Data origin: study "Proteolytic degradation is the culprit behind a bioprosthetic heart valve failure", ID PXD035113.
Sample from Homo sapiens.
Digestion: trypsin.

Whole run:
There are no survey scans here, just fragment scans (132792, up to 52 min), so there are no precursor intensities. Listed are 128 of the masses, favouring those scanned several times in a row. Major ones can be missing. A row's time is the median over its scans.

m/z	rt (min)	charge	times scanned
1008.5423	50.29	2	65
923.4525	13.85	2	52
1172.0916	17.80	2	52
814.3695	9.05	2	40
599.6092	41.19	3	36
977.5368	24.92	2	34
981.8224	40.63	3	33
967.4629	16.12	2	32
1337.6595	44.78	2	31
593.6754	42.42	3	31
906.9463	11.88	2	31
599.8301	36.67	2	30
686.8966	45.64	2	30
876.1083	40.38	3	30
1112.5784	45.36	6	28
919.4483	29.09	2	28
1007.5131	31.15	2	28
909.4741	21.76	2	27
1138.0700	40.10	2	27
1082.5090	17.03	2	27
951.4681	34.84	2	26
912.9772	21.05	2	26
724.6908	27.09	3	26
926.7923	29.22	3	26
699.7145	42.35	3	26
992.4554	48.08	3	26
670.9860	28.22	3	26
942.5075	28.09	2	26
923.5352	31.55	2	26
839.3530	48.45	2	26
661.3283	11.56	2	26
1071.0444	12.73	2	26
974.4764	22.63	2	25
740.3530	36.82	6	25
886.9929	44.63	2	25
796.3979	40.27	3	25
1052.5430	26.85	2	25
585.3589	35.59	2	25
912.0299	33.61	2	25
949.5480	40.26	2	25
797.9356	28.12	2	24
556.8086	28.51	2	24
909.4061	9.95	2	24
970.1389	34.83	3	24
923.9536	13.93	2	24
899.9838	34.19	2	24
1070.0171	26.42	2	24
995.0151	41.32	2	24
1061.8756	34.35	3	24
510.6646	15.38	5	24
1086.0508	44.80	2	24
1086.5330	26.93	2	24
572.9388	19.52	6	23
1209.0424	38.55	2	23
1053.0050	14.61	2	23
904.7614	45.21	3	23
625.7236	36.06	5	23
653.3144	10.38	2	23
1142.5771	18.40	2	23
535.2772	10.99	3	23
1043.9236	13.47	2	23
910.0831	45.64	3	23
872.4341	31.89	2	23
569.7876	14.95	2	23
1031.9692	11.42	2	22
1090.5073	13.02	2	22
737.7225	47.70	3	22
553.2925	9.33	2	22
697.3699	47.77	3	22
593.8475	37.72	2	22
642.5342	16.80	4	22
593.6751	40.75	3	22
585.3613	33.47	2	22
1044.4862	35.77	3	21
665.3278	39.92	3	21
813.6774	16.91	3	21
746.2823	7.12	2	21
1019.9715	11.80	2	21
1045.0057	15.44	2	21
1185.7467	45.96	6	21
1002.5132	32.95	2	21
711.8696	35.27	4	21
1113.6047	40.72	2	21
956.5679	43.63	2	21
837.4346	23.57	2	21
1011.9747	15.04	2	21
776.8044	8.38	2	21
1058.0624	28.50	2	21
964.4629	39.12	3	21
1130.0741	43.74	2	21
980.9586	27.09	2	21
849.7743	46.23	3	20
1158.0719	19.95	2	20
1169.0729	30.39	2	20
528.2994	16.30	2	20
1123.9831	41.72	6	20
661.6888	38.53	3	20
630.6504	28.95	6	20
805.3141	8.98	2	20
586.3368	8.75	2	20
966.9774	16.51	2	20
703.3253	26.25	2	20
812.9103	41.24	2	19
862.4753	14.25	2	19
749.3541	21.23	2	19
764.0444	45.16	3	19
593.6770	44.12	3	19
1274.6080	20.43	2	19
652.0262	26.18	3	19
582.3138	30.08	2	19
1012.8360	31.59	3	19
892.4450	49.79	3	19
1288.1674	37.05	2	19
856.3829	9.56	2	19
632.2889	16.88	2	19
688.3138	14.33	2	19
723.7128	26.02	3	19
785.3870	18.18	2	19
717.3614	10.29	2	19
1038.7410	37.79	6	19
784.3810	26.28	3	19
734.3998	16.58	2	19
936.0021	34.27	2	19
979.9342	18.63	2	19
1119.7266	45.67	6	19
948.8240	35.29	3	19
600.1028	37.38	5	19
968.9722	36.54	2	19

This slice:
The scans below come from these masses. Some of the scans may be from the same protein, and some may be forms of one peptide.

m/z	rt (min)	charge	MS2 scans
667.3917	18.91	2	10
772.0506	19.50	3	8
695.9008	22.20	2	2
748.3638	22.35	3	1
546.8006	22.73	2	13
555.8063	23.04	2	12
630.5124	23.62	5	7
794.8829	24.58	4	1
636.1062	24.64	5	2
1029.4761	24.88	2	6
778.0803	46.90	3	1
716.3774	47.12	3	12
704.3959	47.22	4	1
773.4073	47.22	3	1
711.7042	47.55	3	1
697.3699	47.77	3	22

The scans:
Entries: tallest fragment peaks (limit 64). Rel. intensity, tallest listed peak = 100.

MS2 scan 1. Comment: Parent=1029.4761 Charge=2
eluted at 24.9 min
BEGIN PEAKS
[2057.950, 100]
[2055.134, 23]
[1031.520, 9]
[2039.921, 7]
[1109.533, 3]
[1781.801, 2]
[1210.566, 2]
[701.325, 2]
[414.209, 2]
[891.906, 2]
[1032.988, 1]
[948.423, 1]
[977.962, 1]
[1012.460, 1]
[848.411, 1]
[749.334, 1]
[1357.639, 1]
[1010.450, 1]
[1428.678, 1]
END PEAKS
Peak labels: [(414.21, "b3"), (701.33, "b6"), (749.33, "y7"), (848.41, "b7"), (1010.45, "y9"), (1109.53, "y10"), (1210.57, "y11"), (1357.64, "y12"), (1428.68, "y13"), (1781.80, "y16"), (2057.95, "parent")]
Best candidate: LYHSEAFTVNFGDTEEAK
Match confidence: fairly confident, 90%
Not ruled out: nothing close

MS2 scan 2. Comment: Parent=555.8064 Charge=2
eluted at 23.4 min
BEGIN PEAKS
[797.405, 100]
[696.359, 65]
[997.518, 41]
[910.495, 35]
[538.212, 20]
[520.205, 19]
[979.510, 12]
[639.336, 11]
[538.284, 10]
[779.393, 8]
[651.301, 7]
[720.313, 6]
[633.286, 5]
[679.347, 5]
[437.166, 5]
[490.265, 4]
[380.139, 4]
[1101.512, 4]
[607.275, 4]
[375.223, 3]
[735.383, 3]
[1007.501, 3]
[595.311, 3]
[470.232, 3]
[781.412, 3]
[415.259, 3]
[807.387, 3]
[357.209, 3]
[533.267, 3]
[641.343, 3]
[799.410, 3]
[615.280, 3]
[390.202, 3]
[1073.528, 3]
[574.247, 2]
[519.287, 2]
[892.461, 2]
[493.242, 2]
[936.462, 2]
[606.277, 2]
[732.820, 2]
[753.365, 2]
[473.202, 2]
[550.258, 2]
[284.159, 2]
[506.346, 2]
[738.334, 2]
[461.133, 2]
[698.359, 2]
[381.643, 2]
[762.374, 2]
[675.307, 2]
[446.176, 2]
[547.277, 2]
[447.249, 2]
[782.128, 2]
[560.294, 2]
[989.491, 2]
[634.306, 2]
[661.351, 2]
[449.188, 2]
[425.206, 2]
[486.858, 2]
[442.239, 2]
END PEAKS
Peak labels: [(357.21, "y3-H2O"), (375.22, "y3"), (390.20, "y7-H2O++"), (415.26, "b4"), (437.17, "int(GTYD)"), (490.27, "y9-H2O++"), (538.28, "y4"), (639.34, "y5"), (696.36, "y6"), (779.39, "y7-H2O"), (797.41, "y7"), (892.46, "y8-H2O"), (910.50, "y8"), (979.51, "y9-H2O"), (997.52, "y9")]
Best candidate: LSITGTYDLK
Match confidence: confident, 99%
Not ruled out: nothing close

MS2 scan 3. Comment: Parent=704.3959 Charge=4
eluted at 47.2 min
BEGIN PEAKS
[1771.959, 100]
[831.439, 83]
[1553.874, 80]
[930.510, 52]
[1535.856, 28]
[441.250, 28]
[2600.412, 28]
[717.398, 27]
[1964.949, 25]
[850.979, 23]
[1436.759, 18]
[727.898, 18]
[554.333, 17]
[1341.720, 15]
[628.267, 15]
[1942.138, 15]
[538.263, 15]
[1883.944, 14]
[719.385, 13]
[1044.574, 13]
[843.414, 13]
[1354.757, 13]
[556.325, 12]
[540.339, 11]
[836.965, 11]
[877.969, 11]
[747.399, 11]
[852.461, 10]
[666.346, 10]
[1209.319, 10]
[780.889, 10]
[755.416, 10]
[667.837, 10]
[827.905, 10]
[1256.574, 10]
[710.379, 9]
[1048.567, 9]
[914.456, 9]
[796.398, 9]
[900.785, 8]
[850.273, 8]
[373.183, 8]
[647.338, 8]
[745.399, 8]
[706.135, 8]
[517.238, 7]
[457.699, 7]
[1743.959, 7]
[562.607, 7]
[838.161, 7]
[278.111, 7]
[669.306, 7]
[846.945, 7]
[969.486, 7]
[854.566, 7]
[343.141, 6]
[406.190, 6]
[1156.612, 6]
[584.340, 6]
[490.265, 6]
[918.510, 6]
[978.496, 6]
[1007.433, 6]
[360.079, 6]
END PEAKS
Peak labels: [(373.18, "int(RDT)"), (441.25, "y3"), (490.27, "int(LVNY)"), (538.26, "int(NYIF)"), (554.33, "y4"), (717.40, "y5"), (719.39, "b12-NH3++"), (727.90, "b12++"), (831.44, "y6"), (877.97, "b15-NH3++"), (930.51, "y7"), (1535.86, "b13-H2O"), (1743.96, "a15"), (1771.96, "b15")]
Best candidate: [+57.0215]-IVDLVKELDRDTVFALVNYIFFK
Match confidence: doubtful, 10%
Not ruled out: IVDLVK[+57.0215]ELDRDTVFALVNYIFFK (doubtful, 10%); IVDLVKE[+57.0215]LDRDTVFALVNYIFFK (doubtful, 5%); IVDLVKELD[+57.0215]RDTVFALVNYIFFK (doubtful, 5%)
Too few site-determining ions to place the modification firmly.

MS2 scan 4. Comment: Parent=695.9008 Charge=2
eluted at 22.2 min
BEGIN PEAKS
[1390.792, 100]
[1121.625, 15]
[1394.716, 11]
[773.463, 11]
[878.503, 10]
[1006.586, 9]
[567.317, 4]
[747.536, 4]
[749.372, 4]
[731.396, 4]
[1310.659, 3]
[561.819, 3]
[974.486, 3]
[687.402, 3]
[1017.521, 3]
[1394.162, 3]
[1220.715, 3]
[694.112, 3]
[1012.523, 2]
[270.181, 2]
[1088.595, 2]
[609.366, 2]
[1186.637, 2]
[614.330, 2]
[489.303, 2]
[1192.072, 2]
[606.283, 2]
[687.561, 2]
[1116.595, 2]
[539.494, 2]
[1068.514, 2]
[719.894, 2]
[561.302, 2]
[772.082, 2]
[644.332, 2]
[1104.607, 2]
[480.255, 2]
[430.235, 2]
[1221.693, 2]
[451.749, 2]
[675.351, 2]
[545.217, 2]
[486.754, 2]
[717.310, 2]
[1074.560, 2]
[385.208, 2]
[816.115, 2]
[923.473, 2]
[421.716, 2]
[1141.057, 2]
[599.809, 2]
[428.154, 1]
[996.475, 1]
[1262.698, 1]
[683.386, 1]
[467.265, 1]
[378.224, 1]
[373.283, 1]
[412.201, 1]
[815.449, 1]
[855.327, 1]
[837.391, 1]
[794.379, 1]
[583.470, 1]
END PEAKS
Peak labels: [(270.18, "b2"), (378.22, "b6-H2O++"), (385.21, "b3"), (451.75, "b7++"), (489.30, "y4"), (614.33, "b10-NH3++"), (773.46, "b6"), (878.50, "y7"), (1006.59, "y8"), (1017.52, "b8"), (1088.60, "a9"), (1104.61, "y9-NH3"), (1116.60, "b9"), (1121.63, "y9"), (1390.79, "parent")]
Best candidate: [+57.0215]-LVDKFLEDVKK
Match confidence: tentative, 50%
Not ruled out: nothing close

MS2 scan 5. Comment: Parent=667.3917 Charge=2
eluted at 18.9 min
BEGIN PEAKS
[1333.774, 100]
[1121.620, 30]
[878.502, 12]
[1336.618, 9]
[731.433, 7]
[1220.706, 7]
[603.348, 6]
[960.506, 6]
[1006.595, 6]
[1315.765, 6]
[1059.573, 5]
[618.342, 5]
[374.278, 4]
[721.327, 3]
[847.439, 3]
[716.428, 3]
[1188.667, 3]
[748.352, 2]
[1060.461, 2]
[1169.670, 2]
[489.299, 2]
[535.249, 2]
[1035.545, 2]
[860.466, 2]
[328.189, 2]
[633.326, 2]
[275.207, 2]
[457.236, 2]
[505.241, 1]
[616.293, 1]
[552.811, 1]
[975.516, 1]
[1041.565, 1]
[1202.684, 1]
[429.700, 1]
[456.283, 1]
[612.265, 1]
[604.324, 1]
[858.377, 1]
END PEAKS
Peak labels: [(275.21, "y2"), (328.19, "b3"), (374.28, "y3"), (456.28, "b4"), (489.30, "y4"), (552.81, "y9-NH3++"), (603.35, "b5"), (618.34, "y5"), (716.43, "b6"), (731.43, "y6"), (878.50, "y7"), (960.51, "b8"), (1006.60, "y8"), (1041.57, "b9-H2O"), (1059.57, "b9"), (1121.62, "y9"), (1169.67, "b10-H2O"), (1202.68, "y10-H2O"), (1220.71, "y10"), (1333.77, "parent")]
Best candidate: LVDKFLEDVKK
Match confidence: confident, 99%
Not ruled out: nothing close

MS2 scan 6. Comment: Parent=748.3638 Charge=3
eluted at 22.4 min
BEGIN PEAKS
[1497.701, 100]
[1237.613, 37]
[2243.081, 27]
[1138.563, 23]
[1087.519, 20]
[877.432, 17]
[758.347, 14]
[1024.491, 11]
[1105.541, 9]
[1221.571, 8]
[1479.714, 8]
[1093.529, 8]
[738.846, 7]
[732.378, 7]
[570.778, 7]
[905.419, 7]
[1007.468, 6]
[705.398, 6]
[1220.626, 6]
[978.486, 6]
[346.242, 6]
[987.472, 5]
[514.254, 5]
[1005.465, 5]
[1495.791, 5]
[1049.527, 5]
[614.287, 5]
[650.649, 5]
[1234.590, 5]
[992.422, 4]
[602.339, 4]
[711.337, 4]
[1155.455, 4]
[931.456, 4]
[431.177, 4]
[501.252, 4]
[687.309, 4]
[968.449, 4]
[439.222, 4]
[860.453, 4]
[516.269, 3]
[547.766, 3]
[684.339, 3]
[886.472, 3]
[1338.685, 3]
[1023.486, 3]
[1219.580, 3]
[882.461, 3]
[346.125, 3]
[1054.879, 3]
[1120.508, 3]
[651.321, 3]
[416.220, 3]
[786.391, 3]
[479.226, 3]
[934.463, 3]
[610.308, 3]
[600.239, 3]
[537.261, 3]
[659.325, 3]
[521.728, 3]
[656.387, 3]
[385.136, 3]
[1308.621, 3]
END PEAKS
Peak labels: [(346.13, "int(DTE)"), (346.24, "y3"), (431.18, "int(TEEA)"), (439.22, "y8++"), (501.25, "b4"), (610.31, "y11-H2O++"), (687.31, "b5"), (758.35, "b6"), (877.43, "y8"), (905.42, "b7"), (1007.47, "y9-NH3"), (1024.49, "y9"), (1087.52, "b9-H2O"), (1105.54, "b9"), (1120.51, "y10-H2O"), (1219.58, "b10"), (1237.61, "y11"), (2243.08, "parent")]
Best candidate: LYHSE[+57.0215]AFTVNFGDTEEAKK
Match confidence: doubtful, 20%
Not ruled out: LYH[+57.0215]SEAFTVNFGDTEEAKK (doubtful, 10%); [+57.0215]-LYHSEAFTVNFGDTEEAKK (doubtful, 10%)
Too few site-determining ions to place the modification firmly.

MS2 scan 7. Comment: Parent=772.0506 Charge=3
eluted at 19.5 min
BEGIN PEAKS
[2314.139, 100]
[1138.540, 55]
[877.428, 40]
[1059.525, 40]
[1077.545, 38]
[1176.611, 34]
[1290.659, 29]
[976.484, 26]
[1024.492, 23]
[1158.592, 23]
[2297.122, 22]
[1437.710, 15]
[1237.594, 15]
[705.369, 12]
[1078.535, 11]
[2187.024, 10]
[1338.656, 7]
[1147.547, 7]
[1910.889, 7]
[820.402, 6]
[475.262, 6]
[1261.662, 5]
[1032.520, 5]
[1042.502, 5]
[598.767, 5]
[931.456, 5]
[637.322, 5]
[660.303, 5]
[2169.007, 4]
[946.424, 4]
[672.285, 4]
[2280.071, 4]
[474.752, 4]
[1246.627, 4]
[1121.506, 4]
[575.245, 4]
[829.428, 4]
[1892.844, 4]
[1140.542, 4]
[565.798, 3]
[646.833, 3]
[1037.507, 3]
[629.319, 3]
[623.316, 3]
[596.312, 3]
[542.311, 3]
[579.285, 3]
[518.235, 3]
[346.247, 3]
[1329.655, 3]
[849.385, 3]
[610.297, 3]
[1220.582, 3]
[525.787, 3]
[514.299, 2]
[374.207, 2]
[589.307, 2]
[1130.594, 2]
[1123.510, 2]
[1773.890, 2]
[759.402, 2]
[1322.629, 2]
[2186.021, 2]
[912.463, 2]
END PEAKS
Peak labels: [(346.25, "y3"), (542.31, "b4"), (610.30, "y11-H2O++"), (637.32, "b11-NH3++"), (705.37, "y6"), (820.40, "y7"), (829.43, "b7"), (877.43, "y8"), (976.48, "b8"), (1024.49, "y9"), (1059.53, "b9-H2O"), (1077.55, "b9"), (1121.51, "y10-NH3"), (1138.54, "y10"), (1158.59, "b10-H2O"), (1176.61, "b10"), (1220.58, "y11-NH3"), (1237.59, "y11"), (1290.66, "b11"), (1338.66, "y12"), (1437.71, "b12"), (1892.84, "y17-NH3"), (2169.01, "y19-NH3"), (2186.02, "y19"), (2314.14, "parent")]
Best candidate: KLYHSEAFTVNFGDTEEAKK
Match confidence: confident, 99%
Not ruled out: nothing close

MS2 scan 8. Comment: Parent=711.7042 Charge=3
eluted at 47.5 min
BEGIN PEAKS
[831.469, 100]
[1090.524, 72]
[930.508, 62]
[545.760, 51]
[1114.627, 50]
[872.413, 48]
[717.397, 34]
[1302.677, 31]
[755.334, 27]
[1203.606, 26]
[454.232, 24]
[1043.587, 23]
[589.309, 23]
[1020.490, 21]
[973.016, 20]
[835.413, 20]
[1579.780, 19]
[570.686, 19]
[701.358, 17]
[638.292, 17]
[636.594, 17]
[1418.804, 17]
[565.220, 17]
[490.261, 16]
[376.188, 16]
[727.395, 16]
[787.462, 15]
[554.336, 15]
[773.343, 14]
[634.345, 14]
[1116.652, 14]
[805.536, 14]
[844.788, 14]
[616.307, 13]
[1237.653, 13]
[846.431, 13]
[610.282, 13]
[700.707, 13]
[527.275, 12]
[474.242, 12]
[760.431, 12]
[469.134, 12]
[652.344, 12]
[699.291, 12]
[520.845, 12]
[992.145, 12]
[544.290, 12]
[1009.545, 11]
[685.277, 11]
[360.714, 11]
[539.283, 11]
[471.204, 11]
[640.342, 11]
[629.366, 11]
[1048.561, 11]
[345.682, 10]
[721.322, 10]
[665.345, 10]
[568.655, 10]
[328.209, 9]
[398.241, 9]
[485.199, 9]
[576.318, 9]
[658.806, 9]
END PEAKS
Peak labels: [(398.24, "int(ALVN)"), (545.76, "b9++"), (554.34, "y4"), (717.40, "y5"), (755.33, "b6-H2O"), (773.34, "b6"), (872.41, "b7"), (930.51, "y7"), (1043.59, "y8"), (1090.52, "b9"), (1114.63, "y9"), (1203.61, "b10"), (1302.68, "b11"), (1579.78, "b13")]
Best candidate: [+43.0058]-ELDRDTVFALVNYIFFK
Match confidence: leaning, 75%
Not ruled out: nothing close

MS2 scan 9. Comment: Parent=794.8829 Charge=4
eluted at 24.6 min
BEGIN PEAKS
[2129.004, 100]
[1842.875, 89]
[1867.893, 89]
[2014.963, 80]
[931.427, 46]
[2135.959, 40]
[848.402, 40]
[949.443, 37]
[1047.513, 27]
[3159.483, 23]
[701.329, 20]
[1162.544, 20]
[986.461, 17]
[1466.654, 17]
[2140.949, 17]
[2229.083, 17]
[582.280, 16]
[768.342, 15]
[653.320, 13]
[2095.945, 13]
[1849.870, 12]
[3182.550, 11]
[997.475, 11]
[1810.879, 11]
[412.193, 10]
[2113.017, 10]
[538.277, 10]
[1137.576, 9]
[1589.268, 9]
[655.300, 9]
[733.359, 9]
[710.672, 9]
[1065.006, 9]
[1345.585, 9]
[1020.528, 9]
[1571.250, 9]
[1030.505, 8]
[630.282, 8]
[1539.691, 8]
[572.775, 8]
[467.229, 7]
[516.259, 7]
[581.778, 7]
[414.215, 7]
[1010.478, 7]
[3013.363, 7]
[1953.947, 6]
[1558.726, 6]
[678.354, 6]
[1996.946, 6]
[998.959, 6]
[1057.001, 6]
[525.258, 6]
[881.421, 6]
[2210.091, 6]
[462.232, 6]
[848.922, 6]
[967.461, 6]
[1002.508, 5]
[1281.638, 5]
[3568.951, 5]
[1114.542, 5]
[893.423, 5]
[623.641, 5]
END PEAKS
Compared with scan 1, the neutral mass is about 1118.56 Da heavier. Shared peaks include scan 1's b3, b6 and b7. Shifted by that mass: that scan's y7 to 1867.89 (y16 here), y9 to 2129.00 (y18 here).
Peak labels: [(414.22, "b3"), (462.23, "int(FTVN)"), (538.28, "y4"), (572.78, "b10-H2O++"), (581.78, "b10++"), (630.28, "b5"), (653.32, "y5"), (701.33, "b6"), (768.34, "y6"), (848.40, "b7"), (881.42, "y7"), (931.43, "b8-H2O"), (949.44, "b8"), (967.46, "y25+++"), (998.96, "y17-H2O++"), (1030.51, "b9-H2O"), (1065.01, "y18++"), (1114.54, "y19++"), (1137.58, "y9"), (1162.54, "b10"), (1810.88, "y15"), (1849.87, "y16-H2O"), (1867.89, "y16"), (1996.95, "y17-H2O"), (2014.96, "y17"), (2129.00, "y18"), (2210.09, "y19-H2O"), (3013.36, "b26-NH3")]
Best candidate: LYHSEAFTVNFGDTEEAKKQIN[+0.9840]DYVEK
Match confidence: confident, 99%
Not ruled out: nothing close

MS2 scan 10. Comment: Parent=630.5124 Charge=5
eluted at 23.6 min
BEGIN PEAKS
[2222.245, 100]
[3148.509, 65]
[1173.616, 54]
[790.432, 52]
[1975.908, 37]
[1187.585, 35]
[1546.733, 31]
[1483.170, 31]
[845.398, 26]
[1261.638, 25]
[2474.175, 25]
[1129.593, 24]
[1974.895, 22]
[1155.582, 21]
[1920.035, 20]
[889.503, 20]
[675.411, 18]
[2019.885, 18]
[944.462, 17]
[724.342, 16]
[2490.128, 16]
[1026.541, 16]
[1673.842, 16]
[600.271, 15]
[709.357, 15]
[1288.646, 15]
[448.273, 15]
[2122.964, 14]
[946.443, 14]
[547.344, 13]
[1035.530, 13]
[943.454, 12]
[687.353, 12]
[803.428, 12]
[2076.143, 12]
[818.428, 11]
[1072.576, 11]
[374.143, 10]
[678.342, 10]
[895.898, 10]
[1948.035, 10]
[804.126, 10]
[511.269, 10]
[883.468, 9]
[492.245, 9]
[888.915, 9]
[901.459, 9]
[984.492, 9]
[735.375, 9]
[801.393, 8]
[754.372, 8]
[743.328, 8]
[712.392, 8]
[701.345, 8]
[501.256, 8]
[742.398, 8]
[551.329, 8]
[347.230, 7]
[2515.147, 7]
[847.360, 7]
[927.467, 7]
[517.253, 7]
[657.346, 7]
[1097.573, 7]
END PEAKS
Peak labels: [(347.23, "y3"), (448.27, "y4"), (547.34, "y5"), (657.35, "b5"), (675.41, "y6"), (678.34, "b11-NH3++"), (709.36, "y12++"), (790.43, "y7"), (883.47, "b7-H2O"), (888.92, "y15++"), (889.50, "y8"), (901.46, "b7"), (946.44, "y16++"), (1026.54, "y9"), (1129.59, "b9"), (1173.62, "y10"), (1288.65, "y11"), (1546.73, "y13"), (1975.91, "b16"), (2122.96, "b17"), (2474.18, "b20"), (3148.51, "parent")]
Best candidate: GKWERPFEVKDTEEEDFHVDQVTTVK
Match confidence: confident, 99%
Not ruled out: nothing close

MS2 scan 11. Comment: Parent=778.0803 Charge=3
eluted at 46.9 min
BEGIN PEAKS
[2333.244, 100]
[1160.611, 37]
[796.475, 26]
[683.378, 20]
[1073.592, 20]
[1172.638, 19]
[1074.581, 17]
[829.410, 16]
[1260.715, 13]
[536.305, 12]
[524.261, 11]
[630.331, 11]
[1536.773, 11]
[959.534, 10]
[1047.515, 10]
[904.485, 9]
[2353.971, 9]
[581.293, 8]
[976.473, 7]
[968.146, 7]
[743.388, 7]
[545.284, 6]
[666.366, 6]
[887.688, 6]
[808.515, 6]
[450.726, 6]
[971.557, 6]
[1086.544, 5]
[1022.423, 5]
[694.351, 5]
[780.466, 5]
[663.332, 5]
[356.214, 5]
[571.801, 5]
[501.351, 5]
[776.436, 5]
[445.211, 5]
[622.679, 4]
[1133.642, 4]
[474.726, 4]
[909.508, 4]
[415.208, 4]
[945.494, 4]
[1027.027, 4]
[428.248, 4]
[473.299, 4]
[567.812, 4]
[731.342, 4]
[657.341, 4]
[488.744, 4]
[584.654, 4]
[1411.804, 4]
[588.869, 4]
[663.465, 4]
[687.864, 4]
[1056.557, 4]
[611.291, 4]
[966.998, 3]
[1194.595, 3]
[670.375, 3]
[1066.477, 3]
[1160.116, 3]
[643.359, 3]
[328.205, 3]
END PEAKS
Peak labels: [(415.21, "b7++"), (488.74, "b8++"), (524.26, "b9++"), (571.80, "b10-H2O++"), (630.33, "b11++"), (643.36, "y10++"), (666.37, "y5-NH3"), (670.38, "y11-NH3++"), (683.38, "y5"), (796.48, "y6"), (829.41, "b7"), (959.53, "y7"), (976.47, "b8"), (1047.52, "b9"), (1056.56, "y8-NH3"), (1073.59, "y8"), (1160.61, "b10"), (1172.64, "y9"), (1536.77, "b13")]
Best candidate: ELDRDTVFALVNYIFFK[+57.0215]GK
Match confidence: doubtful, 35%
Not ruled out: nothing close

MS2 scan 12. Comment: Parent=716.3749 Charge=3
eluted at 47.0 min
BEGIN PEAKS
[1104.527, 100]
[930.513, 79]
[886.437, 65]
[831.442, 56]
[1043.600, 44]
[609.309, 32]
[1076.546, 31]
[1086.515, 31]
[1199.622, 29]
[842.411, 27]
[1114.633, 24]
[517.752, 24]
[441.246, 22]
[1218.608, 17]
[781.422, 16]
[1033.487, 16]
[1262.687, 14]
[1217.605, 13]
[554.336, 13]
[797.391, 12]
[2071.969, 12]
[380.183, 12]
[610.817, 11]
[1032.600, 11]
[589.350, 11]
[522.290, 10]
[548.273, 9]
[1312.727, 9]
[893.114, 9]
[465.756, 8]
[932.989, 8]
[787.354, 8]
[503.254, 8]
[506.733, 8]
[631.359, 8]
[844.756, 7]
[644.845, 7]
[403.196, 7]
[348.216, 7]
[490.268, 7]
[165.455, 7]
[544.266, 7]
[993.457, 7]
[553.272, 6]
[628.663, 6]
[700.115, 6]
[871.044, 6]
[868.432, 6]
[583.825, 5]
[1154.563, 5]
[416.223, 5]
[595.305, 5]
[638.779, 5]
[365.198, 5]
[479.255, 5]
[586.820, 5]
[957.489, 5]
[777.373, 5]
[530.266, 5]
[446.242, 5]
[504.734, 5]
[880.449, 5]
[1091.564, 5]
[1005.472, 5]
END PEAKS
Peak labels: [(416.22, "y6++"), (441.25, "y3"), (465.76, "y7++"), (490.27, "int(LVNY)"), (522.29, "y8++"), (544.27, "b9-NH3++"), (553.27, "b4-H2O"), (554.34, "y4"), (609.31, "b10++"), (631.36, "y10++"), (787.35, "b6"), (797.39, "b13++"), (831.44, "y6"), (868.43, "b7-H2O"), (886.44, "b7"), (930.51, "y7"), (1033.49, "b8"), (1043.60, "y8"), (1086.52, "b9-H2O"), (1104.53, "b9"), (1114.63, "y9"), (1199.62, "b10-H2O"), (1217.61, "b10"), (1218.61, "b10 isotope")]
Best candidate: ELD[+57.0215]RDTVFALVNYIFFK
Match confidence: doubtful, 25%
Not ruled out: E[+57.0215]LDRDTVFALVNYIFFK (doubtful, 20%); [+57.0215]-ELDRDTVFALVNYIFFK (doubtful, 20%); ELDRD[+57.0215]TVFALVNYIFFK (doubtful, 5%)
Too few site-determining ions to place the modification firmly.

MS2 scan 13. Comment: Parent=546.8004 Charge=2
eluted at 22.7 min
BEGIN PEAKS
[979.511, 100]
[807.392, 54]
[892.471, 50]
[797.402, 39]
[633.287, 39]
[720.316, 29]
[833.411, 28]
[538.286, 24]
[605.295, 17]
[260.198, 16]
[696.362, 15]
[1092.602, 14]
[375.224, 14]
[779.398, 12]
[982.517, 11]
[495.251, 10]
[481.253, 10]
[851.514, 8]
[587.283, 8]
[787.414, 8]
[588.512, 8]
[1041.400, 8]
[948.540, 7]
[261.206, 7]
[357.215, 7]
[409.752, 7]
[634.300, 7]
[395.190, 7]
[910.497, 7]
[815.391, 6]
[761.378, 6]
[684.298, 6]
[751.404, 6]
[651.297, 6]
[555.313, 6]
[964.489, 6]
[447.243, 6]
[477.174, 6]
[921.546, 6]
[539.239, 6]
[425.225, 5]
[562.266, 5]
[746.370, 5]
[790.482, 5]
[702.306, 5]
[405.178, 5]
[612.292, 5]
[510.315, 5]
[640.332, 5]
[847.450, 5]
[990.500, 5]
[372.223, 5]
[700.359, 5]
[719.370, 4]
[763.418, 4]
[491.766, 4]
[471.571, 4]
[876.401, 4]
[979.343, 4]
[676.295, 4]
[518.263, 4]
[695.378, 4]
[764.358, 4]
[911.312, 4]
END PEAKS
Peak labels: -
Best candidate: not identified

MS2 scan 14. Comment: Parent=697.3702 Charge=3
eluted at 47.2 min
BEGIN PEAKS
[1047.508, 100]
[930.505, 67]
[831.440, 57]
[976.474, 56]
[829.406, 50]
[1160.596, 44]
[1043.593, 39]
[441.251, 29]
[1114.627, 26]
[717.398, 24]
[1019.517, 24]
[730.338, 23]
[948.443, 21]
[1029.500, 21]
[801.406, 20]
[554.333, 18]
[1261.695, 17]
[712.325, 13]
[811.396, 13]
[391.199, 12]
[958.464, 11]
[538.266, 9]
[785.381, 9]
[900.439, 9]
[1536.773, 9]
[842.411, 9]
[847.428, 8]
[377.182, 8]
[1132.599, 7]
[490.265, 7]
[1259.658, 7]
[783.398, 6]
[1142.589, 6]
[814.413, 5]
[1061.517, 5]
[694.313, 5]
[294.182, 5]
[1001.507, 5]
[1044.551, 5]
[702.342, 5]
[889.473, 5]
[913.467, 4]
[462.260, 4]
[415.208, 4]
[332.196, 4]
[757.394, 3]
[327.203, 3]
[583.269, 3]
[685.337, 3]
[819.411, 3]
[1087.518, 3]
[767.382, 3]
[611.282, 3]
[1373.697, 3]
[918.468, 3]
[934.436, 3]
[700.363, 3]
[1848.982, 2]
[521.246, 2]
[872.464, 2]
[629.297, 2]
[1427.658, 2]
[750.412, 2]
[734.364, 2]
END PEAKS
Peak labels: [(294.18, "y2"), (327.20, "int(LVN)"), (332.20, "int(FAL)"), (377.18, "int(VNY)"), (391.20, "int(NYI)"), (415.21, "b7++"), (441.25, "y3"), (490.27, "int(LVNY)"), (538.27, "int(NYIF)"), (554.33, "y4"), (611.28, "b5-H2O"), (629.30, "b5"), (700.36, "y5-NH3"), (702.34, "a6"), (712.33, "b6-H2O"), (717.40, "y5"), (730.34, "b6"), (801.41, "a7"), (811.40, "b7-H2O"), (814.41, "y6-NH3"), (829.41, "b7"), (831.44, "y6"), (930.51, "y7"), (958.46, "b8-H2O"), (976.47, "b8"), (1019.52, "a9"), (1029.50, "b9-H2O"), (1043.59, "y8"), (1047.51, "b9"), (1114.63, "y9"), (1132.60, "a10"), (1142.59, "b10-H2O"), (1160.60, "b10"), (1259.66, "b11"), (1261.70, "y10"), (1373.70, "b12"), (1536.77, "b13")]
Best candidate: ELDRDTVFALVNYIFFK
Match confidence: confident, 99%
Not ruled out: nothing close

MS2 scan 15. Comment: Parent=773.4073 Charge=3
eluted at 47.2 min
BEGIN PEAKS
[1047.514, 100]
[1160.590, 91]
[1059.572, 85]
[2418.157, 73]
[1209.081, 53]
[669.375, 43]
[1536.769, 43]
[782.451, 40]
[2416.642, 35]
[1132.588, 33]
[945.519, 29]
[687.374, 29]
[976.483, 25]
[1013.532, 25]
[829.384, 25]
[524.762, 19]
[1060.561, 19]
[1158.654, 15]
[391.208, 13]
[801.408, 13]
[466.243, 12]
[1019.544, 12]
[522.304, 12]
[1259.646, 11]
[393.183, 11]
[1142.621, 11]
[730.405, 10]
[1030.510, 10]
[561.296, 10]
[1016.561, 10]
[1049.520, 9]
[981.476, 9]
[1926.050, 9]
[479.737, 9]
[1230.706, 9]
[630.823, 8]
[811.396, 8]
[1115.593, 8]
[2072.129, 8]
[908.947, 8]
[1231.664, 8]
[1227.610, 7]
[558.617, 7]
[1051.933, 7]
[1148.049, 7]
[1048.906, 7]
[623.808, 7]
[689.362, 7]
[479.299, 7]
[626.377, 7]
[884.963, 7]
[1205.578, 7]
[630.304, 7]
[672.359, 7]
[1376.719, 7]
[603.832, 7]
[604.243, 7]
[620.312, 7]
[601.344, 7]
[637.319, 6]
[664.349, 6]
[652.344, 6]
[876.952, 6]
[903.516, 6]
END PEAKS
Peak labels: [(466.24, "int(FFK[+43.0058])"), (479.74, "b8-H2O++"), (522.30, "y4"), (652.34, "y5-NH3"), (669.38, "y5"), (782.45, "y6"), (811.40, "b7-H2O"), (945.52, "y7"), (976.48, "b8"), (1047.51, "b9"), (1049.52, "b17-NH3++"), (1059.57, "y8"), (1160.59, "b10"), (1231.66, "a11"), (1259.65, "b11"), (1536.77, "b13")]
Best candidate: ELDRDTVFALVNYIFFK[+43.0058]GK
Match confidence: doubtful, 35%
Not ruled out: ELDRDTVFALVNYIFFKGK[+43.0058] (doubtful, 5%)
Too few site-determining ions to place the modification firmly.

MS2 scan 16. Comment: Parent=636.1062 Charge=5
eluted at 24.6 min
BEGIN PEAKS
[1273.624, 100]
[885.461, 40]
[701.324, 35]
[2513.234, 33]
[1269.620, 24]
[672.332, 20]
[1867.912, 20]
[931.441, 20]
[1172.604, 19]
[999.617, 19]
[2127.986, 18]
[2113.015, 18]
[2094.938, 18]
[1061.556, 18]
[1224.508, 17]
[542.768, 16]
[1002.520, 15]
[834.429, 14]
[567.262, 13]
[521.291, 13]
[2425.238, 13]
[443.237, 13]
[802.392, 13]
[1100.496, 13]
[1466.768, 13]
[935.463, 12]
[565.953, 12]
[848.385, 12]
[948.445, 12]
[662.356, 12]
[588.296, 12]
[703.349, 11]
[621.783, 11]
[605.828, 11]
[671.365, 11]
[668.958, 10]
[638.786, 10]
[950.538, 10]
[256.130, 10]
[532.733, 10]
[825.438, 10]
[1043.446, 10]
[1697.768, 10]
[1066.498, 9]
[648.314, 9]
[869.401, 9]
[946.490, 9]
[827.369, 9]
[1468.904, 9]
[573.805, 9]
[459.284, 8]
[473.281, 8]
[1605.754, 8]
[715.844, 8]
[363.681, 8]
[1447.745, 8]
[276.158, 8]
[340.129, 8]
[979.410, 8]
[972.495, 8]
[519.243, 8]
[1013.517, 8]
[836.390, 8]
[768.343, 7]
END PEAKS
The same neutral mass as scan 9, at another charge and at about the same time. Recurring here: scan 9's b6, b7, y6 and y16.
Peak labels: [(276.16, "y2"), (565.95, "y14+++"), (672.33, "y17+++"), (701.32, "b6"), (768.34, "y6"), (848.39, "b7"), (931.44, "b8-H2O"), (1447.75, "y12-H2O"), (1867.91, "y16")]
Best candidate: LYHSEAFTVNFGDTEEAKKQIN[+0.9840]DYVEK
Match confidence: leaning, 80%
Not ruled out: nothing close

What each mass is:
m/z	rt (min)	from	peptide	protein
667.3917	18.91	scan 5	LVDKFLEDVKK	SERPINA1
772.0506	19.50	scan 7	KLYHSEAFTVNFGDTEEAKK	SERPINA1
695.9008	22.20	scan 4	[+57.0215]-LVDKFLEDVKK (only a guess)	SERPINA1, if the peptide is right
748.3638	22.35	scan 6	LYHSE[+57.0215]AFTVNFGDTEEAKK (only a guess)	SERPINA1, if the peptide is right
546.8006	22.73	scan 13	unlabelled	-
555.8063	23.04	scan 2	LSITGTYDLK	SERPINA1
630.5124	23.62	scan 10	GKWERPFEVKDTEEEDFHVDQVTTVK	SERPINA1
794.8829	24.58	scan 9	LYHSEAFTVNFGDTEEAKKQIN[+0.9840]DYVEK	SERPINA1
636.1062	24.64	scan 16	LYHSEAFTVNFGDTEEAKKQIN[+0.9840]DYVEK (uncertain)	SERPINA1, if the peptide is right
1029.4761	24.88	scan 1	LYHSEAFTVNFGDTEEAK	SERPINA1
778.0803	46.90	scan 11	ELDRDTVFALVNYIFFK[+57.0215]GK (only a guess)	SERPINA1, if the peptide is right
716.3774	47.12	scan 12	ELD[+57.0215]RDTVFALVNYIFFK (only a guess)	SERPINA1, if the peptide is right
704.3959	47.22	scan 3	[+57.0215]-IVDLVKELDRDTVFALVNYIFFK (only a guess)	SERPINA1, if the peptide is right
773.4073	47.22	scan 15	ELDRDTVFALVNYIFFK[+43.0058]GK (only a guess)	SERPINA1, if the peptide is right
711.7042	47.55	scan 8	[+43.0058]-ELDRDTVFALVNYIFFK (uncertain)	SERPINA1, if the peptide is right
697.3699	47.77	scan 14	ELDRDTVFALVNYIFFK	SERPINA1

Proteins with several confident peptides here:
- Scans 1, 2, 5, 7, 9, 10 and 14: 7 peptides of Alpha-1-antitrypsin (SERPINA1, P01009). These scans cover residues 150-187, 199-241 and 315-324 of its 418 residues. Scans 3, 4, 6, 8, 11, 12, 15 and 16 may belong here too.